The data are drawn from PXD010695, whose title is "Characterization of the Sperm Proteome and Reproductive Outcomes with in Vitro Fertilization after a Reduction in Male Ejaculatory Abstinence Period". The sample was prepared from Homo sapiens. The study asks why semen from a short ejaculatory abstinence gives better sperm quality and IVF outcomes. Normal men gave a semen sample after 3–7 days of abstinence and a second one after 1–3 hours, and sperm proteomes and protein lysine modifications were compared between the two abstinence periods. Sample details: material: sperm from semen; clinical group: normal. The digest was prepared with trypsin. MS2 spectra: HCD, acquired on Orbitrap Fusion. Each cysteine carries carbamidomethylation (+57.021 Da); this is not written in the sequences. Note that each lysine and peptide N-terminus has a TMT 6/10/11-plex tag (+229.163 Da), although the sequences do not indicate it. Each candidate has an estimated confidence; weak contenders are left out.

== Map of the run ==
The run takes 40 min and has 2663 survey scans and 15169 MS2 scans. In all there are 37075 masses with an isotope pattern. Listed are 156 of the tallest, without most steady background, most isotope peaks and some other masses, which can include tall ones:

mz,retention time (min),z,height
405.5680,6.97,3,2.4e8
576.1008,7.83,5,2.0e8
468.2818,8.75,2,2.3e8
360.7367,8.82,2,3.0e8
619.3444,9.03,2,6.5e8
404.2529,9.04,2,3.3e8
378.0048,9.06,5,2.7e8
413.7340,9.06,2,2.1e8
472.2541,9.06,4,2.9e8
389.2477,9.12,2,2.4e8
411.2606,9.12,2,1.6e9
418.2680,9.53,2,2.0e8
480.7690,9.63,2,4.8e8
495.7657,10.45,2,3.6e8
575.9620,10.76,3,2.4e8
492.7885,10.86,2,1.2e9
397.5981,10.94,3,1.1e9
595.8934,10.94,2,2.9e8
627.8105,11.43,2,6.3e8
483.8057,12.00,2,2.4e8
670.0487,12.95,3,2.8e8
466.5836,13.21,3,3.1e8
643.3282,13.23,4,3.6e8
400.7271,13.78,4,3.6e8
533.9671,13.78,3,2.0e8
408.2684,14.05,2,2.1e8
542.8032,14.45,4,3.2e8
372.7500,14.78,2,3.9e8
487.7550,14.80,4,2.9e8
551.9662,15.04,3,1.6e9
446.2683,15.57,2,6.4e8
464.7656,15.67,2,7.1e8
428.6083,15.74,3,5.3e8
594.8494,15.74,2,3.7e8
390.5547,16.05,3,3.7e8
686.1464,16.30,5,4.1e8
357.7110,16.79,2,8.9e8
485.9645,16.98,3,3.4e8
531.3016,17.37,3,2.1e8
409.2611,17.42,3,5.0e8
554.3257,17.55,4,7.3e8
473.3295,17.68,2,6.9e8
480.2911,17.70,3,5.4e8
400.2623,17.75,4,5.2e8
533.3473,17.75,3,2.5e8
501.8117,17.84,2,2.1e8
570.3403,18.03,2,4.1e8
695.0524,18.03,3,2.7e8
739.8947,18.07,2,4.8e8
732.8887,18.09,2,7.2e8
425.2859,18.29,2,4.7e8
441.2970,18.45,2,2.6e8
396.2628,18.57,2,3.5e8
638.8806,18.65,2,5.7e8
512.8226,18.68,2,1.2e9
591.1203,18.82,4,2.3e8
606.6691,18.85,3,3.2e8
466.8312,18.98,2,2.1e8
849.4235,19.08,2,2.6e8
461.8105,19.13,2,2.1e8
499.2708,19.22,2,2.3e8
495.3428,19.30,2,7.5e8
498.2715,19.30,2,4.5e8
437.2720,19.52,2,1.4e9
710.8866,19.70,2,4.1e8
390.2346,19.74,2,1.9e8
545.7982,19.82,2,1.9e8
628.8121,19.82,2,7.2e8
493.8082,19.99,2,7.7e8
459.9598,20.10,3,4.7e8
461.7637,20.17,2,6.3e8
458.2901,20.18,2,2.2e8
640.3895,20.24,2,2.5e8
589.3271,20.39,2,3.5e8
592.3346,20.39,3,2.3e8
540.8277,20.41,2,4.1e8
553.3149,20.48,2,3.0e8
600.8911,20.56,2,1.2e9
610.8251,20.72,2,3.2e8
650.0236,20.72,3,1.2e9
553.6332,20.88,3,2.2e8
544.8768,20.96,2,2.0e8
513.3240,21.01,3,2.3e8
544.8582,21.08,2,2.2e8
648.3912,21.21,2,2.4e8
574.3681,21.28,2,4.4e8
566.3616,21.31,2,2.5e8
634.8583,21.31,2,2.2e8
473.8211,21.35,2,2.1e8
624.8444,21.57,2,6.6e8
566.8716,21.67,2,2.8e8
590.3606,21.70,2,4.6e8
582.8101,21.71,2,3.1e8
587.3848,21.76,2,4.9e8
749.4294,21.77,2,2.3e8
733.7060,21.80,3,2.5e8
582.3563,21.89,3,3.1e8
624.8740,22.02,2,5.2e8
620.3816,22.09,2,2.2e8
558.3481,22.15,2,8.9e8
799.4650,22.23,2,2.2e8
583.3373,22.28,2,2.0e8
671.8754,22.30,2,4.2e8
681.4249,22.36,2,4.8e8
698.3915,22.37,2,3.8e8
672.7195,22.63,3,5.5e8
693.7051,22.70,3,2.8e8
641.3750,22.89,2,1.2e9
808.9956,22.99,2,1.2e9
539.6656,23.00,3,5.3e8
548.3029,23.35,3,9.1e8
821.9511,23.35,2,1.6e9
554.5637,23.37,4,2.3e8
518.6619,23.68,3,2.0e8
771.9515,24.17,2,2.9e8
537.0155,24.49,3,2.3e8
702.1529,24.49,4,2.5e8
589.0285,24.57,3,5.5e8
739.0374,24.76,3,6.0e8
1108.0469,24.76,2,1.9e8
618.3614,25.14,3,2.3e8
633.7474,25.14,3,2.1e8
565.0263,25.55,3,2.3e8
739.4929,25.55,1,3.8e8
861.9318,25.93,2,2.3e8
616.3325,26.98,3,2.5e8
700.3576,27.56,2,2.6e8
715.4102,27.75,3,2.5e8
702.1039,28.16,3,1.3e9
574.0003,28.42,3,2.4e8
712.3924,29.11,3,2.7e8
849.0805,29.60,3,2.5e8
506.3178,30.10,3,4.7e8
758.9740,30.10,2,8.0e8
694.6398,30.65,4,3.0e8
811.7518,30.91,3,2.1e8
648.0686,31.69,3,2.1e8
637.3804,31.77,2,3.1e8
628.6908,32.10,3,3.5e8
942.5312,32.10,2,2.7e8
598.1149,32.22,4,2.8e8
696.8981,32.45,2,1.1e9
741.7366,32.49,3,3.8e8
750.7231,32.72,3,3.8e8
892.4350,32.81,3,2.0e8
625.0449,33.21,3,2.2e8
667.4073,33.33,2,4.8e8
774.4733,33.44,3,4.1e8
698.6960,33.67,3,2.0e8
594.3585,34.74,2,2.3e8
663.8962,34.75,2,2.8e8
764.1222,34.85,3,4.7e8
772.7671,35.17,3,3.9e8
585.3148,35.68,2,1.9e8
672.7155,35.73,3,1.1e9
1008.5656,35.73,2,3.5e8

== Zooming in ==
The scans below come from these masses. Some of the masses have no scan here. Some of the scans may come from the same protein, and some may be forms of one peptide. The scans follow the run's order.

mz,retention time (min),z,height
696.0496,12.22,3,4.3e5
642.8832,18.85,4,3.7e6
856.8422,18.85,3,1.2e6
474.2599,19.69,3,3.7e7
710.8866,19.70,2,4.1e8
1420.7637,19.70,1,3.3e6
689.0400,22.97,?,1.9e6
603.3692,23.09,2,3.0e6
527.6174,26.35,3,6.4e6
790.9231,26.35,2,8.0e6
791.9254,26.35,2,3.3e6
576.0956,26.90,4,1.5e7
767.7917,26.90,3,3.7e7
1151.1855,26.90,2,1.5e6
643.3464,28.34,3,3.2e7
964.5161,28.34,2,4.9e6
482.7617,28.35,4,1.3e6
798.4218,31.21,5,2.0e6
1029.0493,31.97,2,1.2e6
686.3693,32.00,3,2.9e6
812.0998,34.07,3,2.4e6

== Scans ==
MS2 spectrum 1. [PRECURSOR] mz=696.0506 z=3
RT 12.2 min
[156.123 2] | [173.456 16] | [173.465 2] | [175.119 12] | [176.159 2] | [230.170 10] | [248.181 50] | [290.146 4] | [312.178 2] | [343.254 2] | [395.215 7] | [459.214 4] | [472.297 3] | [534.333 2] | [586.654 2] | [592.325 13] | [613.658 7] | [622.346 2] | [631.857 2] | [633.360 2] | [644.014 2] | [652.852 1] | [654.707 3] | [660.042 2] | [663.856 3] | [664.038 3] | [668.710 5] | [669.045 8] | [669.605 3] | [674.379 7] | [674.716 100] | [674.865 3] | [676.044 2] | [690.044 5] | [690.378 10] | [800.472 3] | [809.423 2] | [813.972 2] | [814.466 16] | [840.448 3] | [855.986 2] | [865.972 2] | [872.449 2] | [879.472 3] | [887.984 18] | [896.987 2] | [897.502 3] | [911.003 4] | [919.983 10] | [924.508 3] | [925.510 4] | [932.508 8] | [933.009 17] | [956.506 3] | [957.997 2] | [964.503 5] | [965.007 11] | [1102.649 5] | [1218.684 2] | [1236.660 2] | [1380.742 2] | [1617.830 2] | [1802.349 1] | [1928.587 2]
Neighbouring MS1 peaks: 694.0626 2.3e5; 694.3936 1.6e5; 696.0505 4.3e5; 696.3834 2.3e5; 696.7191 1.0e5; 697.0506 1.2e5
Ions assigned: nothing assigned
ID: unidentified

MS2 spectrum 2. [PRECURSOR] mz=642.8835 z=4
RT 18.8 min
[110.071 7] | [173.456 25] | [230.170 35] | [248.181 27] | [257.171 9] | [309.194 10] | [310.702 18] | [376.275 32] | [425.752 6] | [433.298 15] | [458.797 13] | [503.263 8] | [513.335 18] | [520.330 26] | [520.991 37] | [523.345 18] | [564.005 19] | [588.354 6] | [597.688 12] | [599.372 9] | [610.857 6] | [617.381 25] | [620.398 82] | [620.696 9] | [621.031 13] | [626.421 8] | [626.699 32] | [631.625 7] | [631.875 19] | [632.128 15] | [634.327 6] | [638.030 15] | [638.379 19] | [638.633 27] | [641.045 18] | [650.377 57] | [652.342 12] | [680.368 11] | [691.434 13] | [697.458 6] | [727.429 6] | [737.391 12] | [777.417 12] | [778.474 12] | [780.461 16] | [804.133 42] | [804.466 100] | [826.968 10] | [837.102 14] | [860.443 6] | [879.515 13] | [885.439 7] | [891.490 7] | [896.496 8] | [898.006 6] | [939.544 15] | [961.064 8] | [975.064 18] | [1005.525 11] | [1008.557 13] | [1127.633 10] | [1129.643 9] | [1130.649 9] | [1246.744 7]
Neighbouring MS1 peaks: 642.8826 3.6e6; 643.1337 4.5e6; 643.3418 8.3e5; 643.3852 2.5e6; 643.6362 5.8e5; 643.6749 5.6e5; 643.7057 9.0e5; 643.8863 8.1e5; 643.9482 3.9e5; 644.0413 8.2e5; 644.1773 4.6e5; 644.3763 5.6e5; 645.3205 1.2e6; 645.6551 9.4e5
Ions assigned:
* 376.275 = y1 +K
* 523.345 = y2 +F
* 620.398 = y3 +P
* 310.702 = y3++
* 691.434 = y4 +A
* 778.474 = y5 +S
* 879.515 = y6 +T
* 1008.557 = y7 +E
* 826.968 = y11++
* 891.490 = y12++ +E
* 458.797 = b4++
* 520.991 = b8+++
* 564.005 = b9+++ +E
* 597.688 = b10+++ +T
* 939.544 = b11++ +S
* 626.699 = b11+++
* 975.064 = b12++ +A
* 650.377 = b12+++
* 638.379 = precursor-H2O++++
* 230.170 = whole tag
* 638.633 = precursor-H2O++++ isotope
ID: TKVEATKN[Deamidated]ETSAPFK, probability 95%
Protein: Bifunctional glutamate/proline--tRNA ligase (EPRS1, P07814)

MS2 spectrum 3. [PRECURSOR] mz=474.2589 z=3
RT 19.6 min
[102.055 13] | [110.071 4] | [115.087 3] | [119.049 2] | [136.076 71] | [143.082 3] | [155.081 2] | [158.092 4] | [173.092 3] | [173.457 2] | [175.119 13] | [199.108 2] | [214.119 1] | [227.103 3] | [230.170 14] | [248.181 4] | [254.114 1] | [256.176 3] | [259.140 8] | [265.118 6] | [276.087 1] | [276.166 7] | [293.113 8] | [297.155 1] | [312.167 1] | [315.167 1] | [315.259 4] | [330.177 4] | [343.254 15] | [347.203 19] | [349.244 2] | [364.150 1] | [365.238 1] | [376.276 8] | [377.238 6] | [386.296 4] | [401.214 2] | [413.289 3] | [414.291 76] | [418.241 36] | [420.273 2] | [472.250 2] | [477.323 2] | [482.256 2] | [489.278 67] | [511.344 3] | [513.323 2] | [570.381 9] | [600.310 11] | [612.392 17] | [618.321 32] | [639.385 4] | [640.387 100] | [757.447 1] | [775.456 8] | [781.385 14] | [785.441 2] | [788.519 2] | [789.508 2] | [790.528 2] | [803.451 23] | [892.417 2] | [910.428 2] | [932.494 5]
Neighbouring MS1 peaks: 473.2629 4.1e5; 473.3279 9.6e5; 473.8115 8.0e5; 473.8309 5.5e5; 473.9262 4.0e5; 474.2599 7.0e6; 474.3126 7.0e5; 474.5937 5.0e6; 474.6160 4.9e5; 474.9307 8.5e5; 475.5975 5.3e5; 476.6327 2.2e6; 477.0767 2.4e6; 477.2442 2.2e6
Ions assigned:
* 175.119 = y1 +R
* 276.166 = y2 +T
* 347.203 = y3 +A
* 418.241 = y4 +A
* 489.278 = y5 +A
* 618.321 = y6 +E
* 781.385 = y7 +Y
* 910.428 = y8 +E
* 343.254 = b1 +L
* 414.291 = b2 +A
* 511.344 = b3 +P
* 640.387 = b4 +E
* 803.451 = b5 +Y
* 932.494 = b6 +E
* 158.092 = y1-NH3
* 259.140 = y2-NH3
* 330.177 = y3-NH3
* 401.214 = y4-NH3
* 472.250 = y5-NH3
* 600.310 = y6-H2O
* 892.417 = y8-H2O
* 785.441 = b5-H2O
* 315.259 = a1
* 386.296 = a2
* 612.392 = a4
* 775.456 = a5
* 115.087 = int. AA-CO
* 143.082 = int. AA
* 155.081 = int. AT-H2O
* 173.092 = int. AT
* 199.108 = int. PE-CO
* 214.119 = int. AAA
* 227.103 = int. PE
* 265.118 = int. EY-CO
* 293.113 = int. EY
* 315.167 = int. AAAT
* 364.150 = int. YEA
* 102.055 = imm(E)
* 136.076 = imm(Y)
* 230.170 = whole tag
ID: LAPEYEAAATR, probability 99%
Protein: Protein disulfide-isomerase A3 (PDIA3, P30101)

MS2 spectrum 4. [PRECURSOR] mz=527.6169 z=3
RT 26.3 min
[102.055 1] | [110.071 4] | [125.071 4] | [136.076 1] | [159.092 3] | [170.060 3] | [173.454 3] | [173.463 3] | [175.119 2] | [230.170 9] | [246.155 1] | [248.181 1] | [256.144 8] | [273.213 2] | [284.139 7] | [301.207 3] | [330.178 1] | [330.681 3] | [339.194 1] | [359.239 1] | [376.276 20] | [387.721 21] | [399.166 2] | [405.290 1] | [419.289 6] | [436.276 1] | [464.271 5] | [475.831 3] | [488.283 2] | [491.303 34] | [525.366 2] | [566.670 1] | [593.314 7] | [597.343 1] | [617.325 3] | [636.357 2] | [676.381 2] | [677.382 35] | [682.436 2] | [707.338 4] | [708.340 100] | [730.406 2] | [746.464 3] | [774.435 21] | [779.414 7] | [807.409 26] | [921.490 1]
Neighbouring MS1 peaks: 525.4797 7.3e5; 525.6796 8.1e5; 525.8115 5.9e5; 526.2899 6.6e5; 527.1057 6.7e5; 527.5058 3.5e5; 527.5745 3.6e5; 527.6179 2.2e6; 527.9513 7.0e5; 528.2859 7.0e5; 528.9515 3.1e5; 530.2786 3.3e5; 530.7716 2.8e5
Ions assigned:
* 376.276 = y1 +K
* 491.303 = y2 +D
* 246.155 = y2++
* 677.382 = y3 +W
* 339.194 = y3++
* 774.435 = y4 +P
* 387.721 = y4++
* 301.207 = b1 +A
* 464.271 = b2 +Y
* 593.314 = b3 +E
* 708.340 = b4 +D
* 807.409 = b5 +V
* 330.681 = y3-NH3++
* 273.213 = a1
* 436.276 = a2
* 779.414 = a5
* 256.144 = int. PW-CO
* 284.139 = int. PW
* 399.166 = int. PWD
* 102.055 = imm(E)
* 136.076 = imm(Y)
* 159.092 = imm(W)
* 230.170 = whole tag
ID: AYEDVPWDK, probability 99%
Protein: Protein SPMIP7 (SPMIP7, A4D263)

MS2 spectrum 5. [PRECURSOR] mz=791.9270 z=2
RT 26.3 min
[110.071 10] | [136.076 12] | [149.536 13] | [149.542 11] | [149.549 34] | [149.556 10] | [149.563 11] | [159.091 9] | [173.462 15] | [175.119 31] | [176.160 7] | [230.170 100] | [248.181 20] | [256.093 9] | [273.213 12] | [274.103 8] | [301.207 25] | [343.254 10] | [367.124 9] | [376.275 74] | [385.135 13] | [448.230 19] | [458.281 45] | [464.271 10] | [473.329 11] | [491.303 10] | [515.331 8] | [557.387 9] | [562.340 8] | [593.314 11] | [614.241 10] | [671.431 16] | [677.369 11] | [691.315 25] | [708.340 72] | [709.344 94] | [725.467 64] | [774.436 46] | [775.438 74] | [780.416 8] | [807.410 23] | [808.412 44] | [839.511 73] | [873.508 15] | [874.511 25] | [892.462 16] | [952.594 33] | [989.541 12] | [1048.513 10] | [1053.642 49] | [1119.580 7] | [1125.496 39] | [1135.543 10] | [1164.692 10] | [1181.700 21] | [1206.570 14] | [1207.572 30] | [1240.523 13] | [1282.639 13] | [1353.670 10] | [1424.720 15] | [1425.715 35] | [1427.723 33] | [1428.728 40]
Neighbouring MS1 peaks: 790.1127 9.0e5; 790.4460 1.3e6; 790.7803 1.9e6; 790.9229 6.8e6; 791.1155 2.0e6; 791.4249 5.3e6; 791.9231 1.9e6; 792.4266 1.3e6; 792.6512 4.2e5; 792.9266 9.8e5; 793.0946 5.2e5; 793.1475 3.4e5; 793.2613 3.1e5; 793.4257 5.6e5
Ions assigned:
* 376.275 = y1 +K
* 491.303 = y2 +D
* 774.436 = y4 +PW
* 873.508 = y5 +V
* 301.207 = b1 +A
* 464.271 = b2 +Y
* 593.314 = b3 +E
* 708.340 = b4 +D
* 807.410 = b5 +V
* 273.213 = a1
* 136.076 = imm(Y)
* 159.091 = imm(W)
* 230.170 = whole tag
* 709.344 = b4 isotope
* 775.438 = y4 isotope
* 808.412 = b5 isotope
* 874.511 = y5 isotope
ID: AYEDVPWDK at M+2, probability 99%
Protein: Protein SPMIP7 (SPMIP7, A4D263)

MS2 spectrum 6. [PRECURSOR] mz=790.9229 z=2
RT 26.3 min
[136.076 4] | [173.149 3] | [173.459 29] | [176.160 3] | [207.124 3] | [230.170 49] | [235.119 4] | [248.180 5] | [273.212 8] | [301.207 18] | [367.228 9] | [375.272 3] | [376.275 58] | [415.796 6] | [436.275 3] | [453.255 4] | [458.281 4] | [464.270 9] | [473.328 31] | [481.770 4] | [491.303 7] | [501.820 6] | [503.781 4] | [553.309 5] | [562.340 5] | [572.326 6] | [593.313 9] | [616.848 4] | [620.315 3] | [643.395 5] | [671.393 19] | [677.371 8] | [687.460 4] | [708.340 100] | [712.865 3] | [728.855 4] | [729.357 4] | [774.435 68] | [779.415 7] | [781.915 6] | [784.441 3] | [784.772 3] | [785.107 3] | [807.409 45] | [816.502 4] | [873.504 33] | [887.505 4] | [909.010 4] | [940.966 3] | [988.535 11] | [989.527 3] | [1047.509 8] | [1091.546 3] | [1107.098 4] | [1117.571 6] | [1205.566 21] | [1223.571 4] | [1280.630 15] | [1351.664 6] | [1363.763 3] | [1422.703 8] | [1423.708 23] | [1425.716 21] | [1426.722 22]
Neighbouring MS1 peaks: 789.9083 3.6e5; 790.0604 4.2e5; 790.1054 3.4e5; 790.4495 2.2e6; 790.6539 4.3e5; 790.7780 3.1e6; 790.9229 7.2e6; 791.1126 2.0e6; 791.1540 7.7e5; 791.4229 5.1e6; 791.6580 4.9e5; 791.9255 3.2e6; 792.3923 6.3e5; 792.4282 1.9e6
The same neutral mass as scan 4, in a different charge state and at about the same time. Recurring here: scan 4's b1, b2, b3, b4, b5, y1, y2 and y4.
Ions assigned:
* 376.275 = y1 +K
* 491.303 = y2 +D
* 774.435 = y4 +PW
* 873.504 = y5 +V
* 988.535 = y6 +D
* 1117.571 = y7 +E
* 1280.630 = y8 +Y
* 301.207 = b1 +A
* 464.270 = b2 +Y
* 593.313 = b3 +E
* 708.340 = b4 +D
* 807.409 = b5 +V
* 1205.566 = b8 +PWD
* 273.212 = a1
* 436.275 = a2
* 779.415 = a5
* 781.915 = precursor-H2O++
* 136.076 = imm(Y)
* 230.170 = whole tag
ID: AYEDVPWDK, probability 99%
Protein: Protein SPMIP7 (SPMIP7, A4D263)

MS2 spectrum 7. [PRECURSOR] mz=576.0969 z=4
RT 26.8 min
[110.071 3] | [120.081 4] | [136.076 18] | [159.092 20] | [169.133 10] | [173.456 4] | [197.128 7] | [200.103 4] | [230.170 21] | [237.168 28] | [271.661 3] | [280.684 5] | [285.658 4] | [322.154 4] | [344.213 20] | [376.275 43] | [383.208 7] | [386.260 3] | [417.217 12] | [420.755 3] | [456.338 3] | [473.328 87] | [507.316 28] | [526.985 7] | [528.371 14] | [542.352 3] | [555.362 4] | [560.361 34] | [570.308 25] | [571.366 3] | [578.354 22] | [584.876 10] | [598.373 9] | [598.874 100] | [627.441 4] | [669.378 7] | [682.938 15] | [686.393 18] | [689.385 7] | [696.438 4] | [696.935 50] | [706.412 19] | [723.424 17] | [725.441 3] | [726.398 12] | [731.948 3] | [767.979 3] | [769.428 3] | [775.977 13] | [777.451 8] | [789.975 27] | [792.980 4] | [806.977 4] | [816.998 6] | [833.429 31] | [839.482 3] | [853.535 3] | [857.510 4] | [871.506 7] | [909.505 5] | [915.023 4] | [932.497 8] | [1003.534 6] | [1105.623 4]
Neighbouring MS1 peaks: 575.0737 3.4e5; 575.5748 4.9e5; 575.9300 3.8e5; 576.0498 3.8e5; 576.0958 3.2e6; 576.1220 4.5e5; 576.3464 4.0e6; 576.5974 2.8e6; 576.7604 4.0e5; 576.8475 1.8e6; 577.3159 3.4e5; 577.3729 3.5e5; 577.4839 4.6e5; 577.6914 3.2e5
Ions assigned:
* 376.275 = y1 +K
* 473.328 = y2 +P
* 237.168 = y2++
* 560.361 = y3 +S
* 280.684 = y3++
* 723.424 = y4 +Y
* 909.505 = y5 +W
* 1105.623 = y7 +PV
* 731.948 = y8++ +K
* 816.998 = y10++ +GL
* 344.213 = b1 +N
* 570.308 = b3 +PE
* 669.378 = b4 +V
* 726.398 = b5 +G
* 839.482 = b6 +L
* 598.874 = b7++ +K
* 696.935 = b9++ +PV
* 789.975 = b10++ +W
* 871.506 = b11++ +Y
* 915.023 = b12++ +S
* 542.352 = y3-H2O
* 169.133 = int. PV-CO
* 197.128 = int. PV
* 383.208 = int. PVW
* 528.371 = int. GLK
* 627.441 = int. VGLK
* 853.535 = int. PEVGLK
* 136.076 = imm(Y)
* 159.092 = imm(W)
* 230.170 = whole tag
ID: NPEVGLKPVWYSPK, probability 99%
Protein: Bifunctional glutamate/proline--tRNA ligase (EPRS1, P07814)

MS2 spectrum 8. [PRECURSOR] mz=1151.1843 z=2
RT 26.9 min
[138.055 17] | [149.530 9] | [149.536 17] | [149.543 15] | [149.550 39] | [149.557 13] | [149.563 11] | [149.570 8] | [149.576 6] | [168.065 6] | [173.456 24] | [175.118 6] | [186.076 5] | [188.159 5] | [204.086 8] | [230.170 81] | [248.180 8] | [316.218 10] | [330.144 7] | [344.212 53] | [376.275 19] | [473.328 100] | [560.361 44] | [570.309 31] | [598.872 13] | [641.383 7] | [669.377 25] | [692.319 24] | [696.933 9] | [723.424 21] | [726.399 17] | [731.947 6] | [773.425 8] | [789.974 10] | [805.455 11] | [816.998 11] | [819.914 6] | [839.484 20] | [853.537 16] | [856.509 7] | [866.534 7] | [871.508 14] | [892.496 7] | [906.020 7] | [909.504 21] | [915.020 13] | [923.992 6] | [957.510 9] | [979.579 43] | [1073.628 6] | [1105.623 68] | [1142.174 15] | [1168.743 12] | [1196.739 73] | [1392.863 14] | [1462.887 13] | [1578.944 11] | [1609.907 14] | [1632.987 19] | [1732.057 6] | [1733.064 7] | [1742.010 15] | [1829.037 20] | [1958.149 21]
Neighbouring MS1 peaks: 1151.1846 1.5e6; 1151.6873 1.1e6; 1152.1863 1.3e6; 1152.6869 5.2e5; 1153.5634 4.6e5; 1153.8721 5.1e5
Same neutral mass as scan 7, at another charge and at about the same time. The peaks in common include that scan's y1, y2, y3, y4, y5, y7, y8++ and y10++.
Ions assigned:
* 376.275 = y1 +K
* 473.328 = y2 +P
* 560.361 = y3 +S
* 723.424 = y4 +Y
* 909.504 = y5 +W
* 1105.623 = y7 +PV
* 1462.887 = y8 +K
* 731.947 = y8++
* 1632.987 = y10 +GL
* 816.998 = y10++
* 1732.057 = y11 +V
* 866.534 = y11++
* 1958.149 = y13 +PE
* 979.579 = y13++
* 344.212 = b1 +N
* 570.309 = b3 +PE
* 669.377 = b4 +V
* 726.399 = b5 +G
* 839.484 = b6 +L
* 1196.739 = b7 +K
* 598.872 = b7++
* 1392.863 = b9 +PV
* 696.933 = b9++
* 1578.944 = b10 +W
* 789.974 = b10++
* 1742.010 = b11 +Y
* 871.508 = b11++
* 1829.037 = b12 +S
* 915.020 = b12++
* 906.020 = b12-H2O++
* 316.218 = a1
* 641.383 = a4
* 1168.743 = a7
* 1142.174 = precursor-H2O++
* 853.537 = int. PEVGLK
* 230.170 = whole tag
* 1733.064 = y11 isotope
ID: NPEVGLKPVWYSPK, probability 99%
Protein: Bifunctional glutamate/proline--tRNA ligase (EPRS1, P07814)

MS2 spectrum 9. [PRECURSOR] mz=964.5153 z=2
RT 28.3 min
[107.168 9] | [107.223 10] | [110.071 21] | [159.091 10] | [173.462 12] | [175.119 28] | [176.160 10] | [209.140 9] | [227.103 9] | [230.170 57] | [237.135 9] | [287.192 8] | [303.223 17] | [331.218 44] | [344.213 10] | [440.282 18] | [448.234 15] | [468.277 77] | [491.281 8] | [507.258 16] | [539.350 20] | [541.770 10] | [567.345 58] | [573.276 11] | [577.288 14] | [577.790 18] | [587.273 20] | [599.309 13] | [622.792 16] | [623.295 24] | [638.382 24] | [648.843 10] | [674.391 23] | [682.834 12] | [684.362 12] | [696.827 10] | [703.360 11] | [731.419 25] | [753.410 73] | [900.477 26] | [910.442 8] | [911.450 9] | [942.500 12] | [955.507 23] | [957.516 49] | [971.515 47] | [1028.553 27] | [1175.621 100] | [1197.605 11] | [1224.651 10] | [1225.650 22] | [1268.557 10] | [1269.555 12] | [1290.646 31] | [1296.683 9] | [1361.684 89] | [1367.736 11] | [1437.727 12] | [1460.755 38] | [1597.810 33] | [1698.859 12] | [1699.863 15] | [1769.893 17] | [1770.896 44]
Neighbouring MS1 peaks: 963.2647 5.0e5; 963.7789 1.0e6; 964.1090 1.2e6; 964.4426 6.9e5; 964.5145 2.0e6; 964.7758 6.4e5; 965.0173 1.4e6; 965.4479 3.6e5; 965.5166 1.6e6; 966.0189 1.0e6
Ions assigned:
* 175.119 = y1 +R
* 731.419 = y6
* 957.516 = y8 +PE
* 1028.553 = y9 +A
* 1175.621 = y10 +F
* 1290.646 = y11 +D
* 1361.684 = y12 +A
* 1460.755 = y13 +V
* 1597.810 = y14 +H
* 331.218 = b1 +T
* 468.277 = b2 +H
* 567.345 = b3 +V
* 638.382 = b4 +A
* 753.410 = b5 +D
* 900.477 = b6 +F
* 971.515 = b7 +A
* 1197.605 = b9 +PE
* 599.309 = b9++
* 1296.683 = b10 +V
* 648.843 = b10++
* 684.362 = b11++ +A
* 303.223 = a1
* 440.282 = a2
* 539.350 = a3
* 955.507 = precursor-H2O++
* 209.140 = int. HV-CO
* 227.103 = int. PE
* 237.135 = int. HV
* 110.071 = imm(H)
* 159.091 = imm(W)
* 230.170 = whole tag
ID: THVADFAPEVAWVTR, probability 99%
Protein: Bifunctional glutamate/proline--tRNA ligase (EPRS1, P07814)

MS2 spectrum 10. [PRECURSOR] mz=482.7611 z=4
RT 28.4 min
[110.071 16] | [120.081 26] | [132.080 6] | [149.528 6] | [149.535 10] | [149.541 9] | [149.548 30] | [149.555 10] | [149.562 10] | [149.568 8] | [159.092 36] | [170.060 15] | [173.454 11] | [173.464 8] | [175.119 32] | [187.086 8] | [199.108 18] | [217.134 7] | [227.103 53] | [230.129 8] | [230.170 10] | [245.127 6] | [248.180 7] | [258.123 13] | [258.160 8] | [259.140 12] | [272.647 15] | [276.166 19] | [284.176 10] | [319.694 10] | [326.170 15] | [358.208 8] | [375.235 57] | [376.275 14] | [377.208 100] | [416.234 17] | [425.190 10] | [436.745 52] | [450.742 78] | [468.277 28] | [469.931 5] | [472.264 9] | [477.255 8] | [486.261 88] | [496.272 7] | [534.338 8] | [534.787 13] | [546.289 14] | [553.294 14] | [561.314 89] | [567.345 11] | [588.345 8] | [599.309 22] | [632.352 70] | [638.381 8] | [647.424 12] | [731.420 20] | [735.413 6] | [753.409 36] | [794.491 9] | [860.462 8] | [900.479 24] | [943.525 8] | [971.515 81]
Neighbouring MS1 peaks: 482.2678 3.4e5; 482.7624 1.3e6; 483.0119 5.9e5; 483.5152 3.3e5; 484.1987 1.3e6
The same neutral mass as scan 9, at another charge and at about the same time. The peaks in common include scan 9's b3, b4, b5, b6, b7, b9++, y1 and y6.
Ions assigned:
* 175.119 = y1 +R
* 276.166 = y2 +T
* 375.235 = y3 +V
* 561.314 = y4 +W
* 632.352 = y5 +A
* 731.420 = y6 +V
* 860.462 = y7 +E
* 468.277 = b2 +TH
* 567.345 = b3 +V
* 284.176 = b3++
* 638.381 = b4 +A
* 319.694 = b4++
* 753.409 = b5 +D
* 377.208 = b5++
* 900.479 = b6 +F
* 450.742 = b6++
* 971.515 = b7 +A
* 486.261 = b7++
* 534.787 = b8++ +P
* 599.309 = b9++ +E
* 259.140 = y2-NH3
* 358.208 = y3-NH3
* 272.647 = y4-NH3++
* 477.255 = b7-H2O++
* 943.525 = a7
* 199.108 = int. PE-CO
* 227.103 = int. PE
* 230.129 = int. AW-CO
* 258.123 = int. AW
* 326.170 = int. PEV
* 110.071 = imm(H)
* 120.081 = imm(F)
* 159.092 = imm(W)
* 230.170 = whole tag
ID: THVADFAPEVAWVTR, probability 99%
Protein: Bifunctional glutamate/proline--tRNA ligase (EPRS1, P07814)

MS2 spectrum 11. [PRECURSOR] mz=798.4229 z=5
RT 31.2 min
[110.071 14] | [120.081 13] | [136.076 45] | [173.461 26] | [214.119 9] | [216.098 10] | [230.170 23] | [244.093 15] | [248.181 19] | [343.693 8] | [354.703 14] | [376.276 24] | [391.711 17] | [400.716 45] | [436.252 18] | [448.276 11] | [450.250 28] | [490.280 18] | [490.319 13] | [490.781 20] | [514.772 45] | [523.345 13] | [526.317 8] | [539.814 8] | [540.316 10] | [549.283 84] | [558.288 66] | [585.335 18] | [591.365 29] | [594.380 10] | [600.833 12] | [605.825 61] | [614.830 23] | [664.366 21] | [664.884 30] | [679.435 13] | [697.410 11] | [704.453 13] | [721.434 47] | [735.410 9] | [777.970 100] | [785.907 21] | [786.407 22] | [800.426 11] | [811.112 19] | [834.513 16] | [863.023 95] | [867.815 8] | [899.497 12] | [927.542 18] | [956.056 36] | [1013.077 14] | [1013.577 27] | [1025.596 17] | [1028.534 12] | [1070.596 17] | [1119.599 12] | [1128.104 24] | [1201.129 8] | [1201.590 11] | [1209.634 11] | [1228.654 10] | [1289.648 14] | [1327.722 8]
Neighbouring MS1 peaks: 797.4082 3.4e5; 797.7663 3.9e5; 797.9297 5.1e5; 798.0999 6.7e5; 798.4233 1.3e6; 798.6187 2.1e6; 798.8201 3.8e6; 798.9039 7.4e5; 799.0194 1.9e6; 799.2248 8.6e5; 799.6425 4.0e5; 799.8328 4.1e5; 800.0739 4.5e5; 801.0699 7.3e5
Ions assigned:
* 376.276 = y1 +K
* 490.319 = y2 +N
* 591.365 = y3 +T
* 704.453 = y4 +L
* 1025.596 = y7 +PSH
* 664.884 = y9++ +FR
* 721.434 = y10++ +L
* 777.970 = y11++ +I
* 834.513 = y12++ +I
* 863.023 = y13++ +G
* 927.542 = y14++ +E
* 956.056 = y15++ +G
* 1013.077 = y16++ +N
* 1070.596 = y17++ +D
* 1128.104 = y18++ +D
* 1209.634 = y19++ +Y
* 448.276 = b2 +FA
* 585.335 = b3 +H
* 343.693 = b4++ +T
* 800.426 = b5 +N
* 400.716 = b5++
* 899.497 = b6 +V
* 450.250 = b6++
* 1028.534 = b7 +E
* 514.772 = b7++
* 558.288 = b8++ +S
* 1228.654 = b9 +L
* 614.830 = b9++
* 1327.722 = b10 +V
* 664.366 = b10++
* 785.907 = b12++ +NE
* 1119.599 = y18-NH3++
* 1201.129 = y19-NH3++
* 391.711 = b5-H2O++
* 549.283 = b8-H2O++
* 605.825 = b9-H2O++
* 214.119 = int. NV
* 216.098 = int. TN
* 244.093 = int. NE
* 110.071 = imm(H)
* 120.081 = imm(F)
* 136.076 = imm(Y)
* 230.170 = whole tag
* 786.407 = b12++ isotope
* 1013.577 = y16++ isotope
ID: FAHTNVESLVNEYDDNGEGIILFRPSHLTNK, probability 99%
Protein: Protein disulfide-isomerase A3 (PDIA3, P30101)

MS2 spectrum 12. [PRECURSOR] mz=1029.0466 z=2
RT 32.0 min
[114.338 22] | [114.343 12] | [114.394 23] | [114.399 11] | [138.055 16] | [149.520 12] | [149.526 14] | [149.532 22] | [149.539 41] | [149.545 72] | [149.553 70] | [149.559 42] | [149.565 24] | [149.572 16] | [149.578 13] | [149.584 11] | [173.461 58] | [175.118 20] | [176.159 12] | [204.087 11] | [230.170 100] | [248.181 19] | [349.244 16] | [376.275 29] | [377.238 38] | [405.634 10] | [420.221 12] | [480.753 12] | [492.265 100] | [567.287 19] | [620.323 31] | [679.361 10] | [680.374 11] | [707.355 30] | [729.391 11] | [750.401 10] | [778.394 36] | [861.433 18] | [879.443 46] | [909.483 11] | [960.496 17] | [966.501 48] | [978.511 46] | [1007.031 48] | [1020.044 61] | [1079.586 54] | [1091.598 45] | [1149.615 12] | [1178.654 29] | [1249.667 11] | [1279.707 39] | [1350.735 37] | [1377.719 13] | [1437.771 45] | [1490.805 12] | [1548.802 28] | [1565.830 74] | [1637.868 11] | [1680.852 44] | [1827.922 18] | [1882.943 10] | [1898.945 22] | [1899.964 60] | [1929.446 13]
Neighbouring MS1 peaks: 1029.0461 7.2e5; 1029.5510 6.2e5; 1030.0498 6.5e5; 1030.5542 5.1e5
Ions assigned:
* 175.118 = y1 +R
* 420.221 = y4 +TSG
* 567.287 = y5 +F
* 680.374 = y6 +I
* 909.483 = y8 +TQ
* 966.501 = y9 +G
* 1079.586 = y10 +L
* 1178.654 = y11 +V
* 1279.707 = y12 +T
* 1350.735 = y13 +A
* 1437.771 = y14 +S
* 1565.830 = y15 +Q
* 1680.852 = y16 +D
* 377.238 = b1 +F
* 492.265 = b2 +D
* 620.323 = b3 +Q
* 707.355 = b4 +S
* 778.394 = b5 +A
* 879.443 = b6 +T
* 978.511 = b7 +V
* 1091.598 = b8 +L
* 1249.667 = b10 +GT
* 1377.719 = b11 +Q
* 1490.805 = b12 +I
* 1637.868 = b13 +F
* 1548.802 = y15-NH3
* 861.433 = b6-H2O
* 960.496 = b7-H2O
* 349.244 = a1
* 679.361 = a4
* 750.401 = a5
* 1020.044 = precursor-H2O++
* 230.170 = whole tag
ID: FDQSATVLGTQIFTSGR, probability 99%
Protein: Probable E3 ubiquitin-protein ligase TRIML1 (TRIML1, Q8N9V2)

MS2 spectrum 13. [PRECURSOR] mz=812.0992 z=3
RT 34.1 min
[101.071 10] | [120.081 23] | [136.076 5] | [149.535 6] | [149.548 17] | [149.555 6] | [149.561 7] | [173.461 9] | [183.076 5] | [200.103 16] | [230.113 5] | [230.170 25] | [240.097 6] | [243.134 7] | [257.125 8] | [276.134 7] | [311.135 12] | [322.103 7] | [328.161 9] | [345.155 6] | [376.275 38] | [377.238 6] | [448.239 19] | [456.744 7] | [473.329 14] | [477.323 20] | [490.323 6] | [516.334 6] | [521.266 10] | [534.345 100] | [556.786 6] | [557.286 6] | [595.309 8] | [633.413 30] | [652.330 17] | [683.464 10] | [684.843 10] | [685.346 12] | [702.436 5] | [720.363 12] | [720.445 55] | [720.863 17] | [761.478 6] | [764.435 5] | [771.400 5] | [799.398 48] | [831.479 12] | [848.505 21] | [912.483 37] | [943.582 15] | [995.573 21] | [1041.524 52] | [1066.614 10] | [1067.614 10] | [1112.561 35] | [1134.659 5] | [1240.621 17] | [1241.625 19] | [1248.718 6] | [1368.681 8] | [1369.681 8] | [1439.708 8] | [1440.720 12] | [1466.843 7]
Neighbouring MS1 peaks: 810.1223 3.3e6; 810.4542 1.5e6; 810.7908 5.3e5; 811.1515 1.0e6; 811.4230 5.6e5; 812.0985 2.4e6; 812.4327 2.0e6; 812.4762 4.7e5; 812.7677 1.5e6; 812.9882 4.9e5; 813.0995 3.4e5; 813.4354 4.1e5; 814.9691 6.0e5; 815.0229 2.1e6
Ions assigned:
* 376.275 = y1 +K
* 477.323 = y2 +T
* 534.345 = y3 +G
* 633.413 = y4 +V
* 720.445 = y5 +S
* 848.505 = y6 +Q
* 995.573 = y7 +F
* 1066.614 = y8 +A
* 448.239 = b1 +W[Dioxidation]
* 595.309 = b2 +F
* 652.330 = b3 +G
* 799.398 = b4 +F
* 912.483 = b5 +L
* 1041.524 = b6 +E
* 1112.561 = b7 +A
* 1240.621 = b8 +Q
* 1368.681 = b9 +Q
* 1439.708 = b10 +A
* 516.334 = y3-H2O
* 702.436 = y5-H2O
* 831.479 = y6-NH3
* 771.400 = a4
* 200.103 = int. AQ
* 243.134 = int. LE
* 257.125 = int. QQ
* 276.134 = int. FQ
* 328.161 = int. AQQ
* 101.071 = imm(Q)
* 120.081 = imm(F)
* 230.170 = whole tag
* 1067.614 = y8 isotope
* 1241.625 = b8 isotope
* 1369.681 = b9 isotope
* 1440.720 = b10 isotope
ID: W[Dioxidation]FGFLEAQQAFQSVGTK, probability 90%
Protein: Bifunctional glutamate/proline--tRNA ligase (EPRS1, P07814)

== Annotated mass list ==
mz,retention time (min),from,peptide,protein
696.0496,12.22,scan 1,no label,-
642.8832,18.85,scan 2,TKVEATKN[Deamidated]ETSAPFK,EPRS1
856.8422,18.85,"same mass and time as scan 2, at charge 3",TKVEATKN[Deamidated]ETSAPFK,EPRS1
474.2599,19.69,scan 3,LAPEYEAAATR,PDIA3
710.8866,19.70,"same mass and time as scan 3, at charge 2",LAPEYEAAATR,PDIA3
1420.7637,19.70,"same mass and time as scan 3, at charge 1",LAPEYEAAATR,PDIA3
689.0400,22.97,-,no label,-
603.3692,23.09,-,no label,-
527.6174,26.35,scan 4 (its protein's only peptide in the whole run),AYEDVPWDK,SPMIP7 (rests on one peptide)
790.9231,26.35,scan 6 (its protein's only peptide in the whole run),AYEDVPWDK,SPMIP7 (rests on one peptide)
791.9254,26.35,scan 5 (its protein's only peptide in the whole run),AYEDVPWDK at M+2,SPMIP7 (rests on one peptide)
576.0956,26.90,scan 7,NPEVGLKPVWYSPK,EPRS1
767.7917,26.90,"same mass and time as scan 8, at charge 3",NPEVGLKPVWYSPK,EPRS1
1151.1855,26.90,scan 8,NPEVGLKPVWYSPK,EPRS1
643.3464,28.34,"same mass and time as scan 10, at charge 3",THVADFAPEVAWVTR,EPRS1
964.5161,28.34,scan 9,THVADFAPEVAWVTR,EPRS1
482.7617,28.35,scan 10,THVADFAPEVAWVTR,EPRS1
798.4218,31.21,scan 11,FAHTNVESLVNEYDDNGEGIILFRPSHLTNK,PDIA3
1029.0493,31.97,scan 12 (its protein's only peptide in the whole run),FDQSATVLGTQIFTSGR,TRIML1 (rests on one peptide)
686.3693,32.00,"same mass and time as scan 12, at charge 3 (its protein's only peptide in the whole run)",FDQSATVLGTQIFTSGR,TRIML1 (rests on one peptide)
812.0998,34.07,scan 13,W[Dioxidation]FGFLEAQQAFQSVGTK,EPRS1

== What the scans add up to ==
- Scans 2, 7, 8, 9, 10 and 13: 4 peptides of Bifunctional glutamate/proline--tRNA ligase (EPRS1, P07814). These scans cover residues 150-166, 536-549, 719-733 and 1092-1106 of its 1512 residues.
- Scans 3 and 11: 2 peptides of Protein disulfide-isomerase A3 (PDIA3, P30101). These scans cover residues 63-73 and 184-214 of its 505 residues.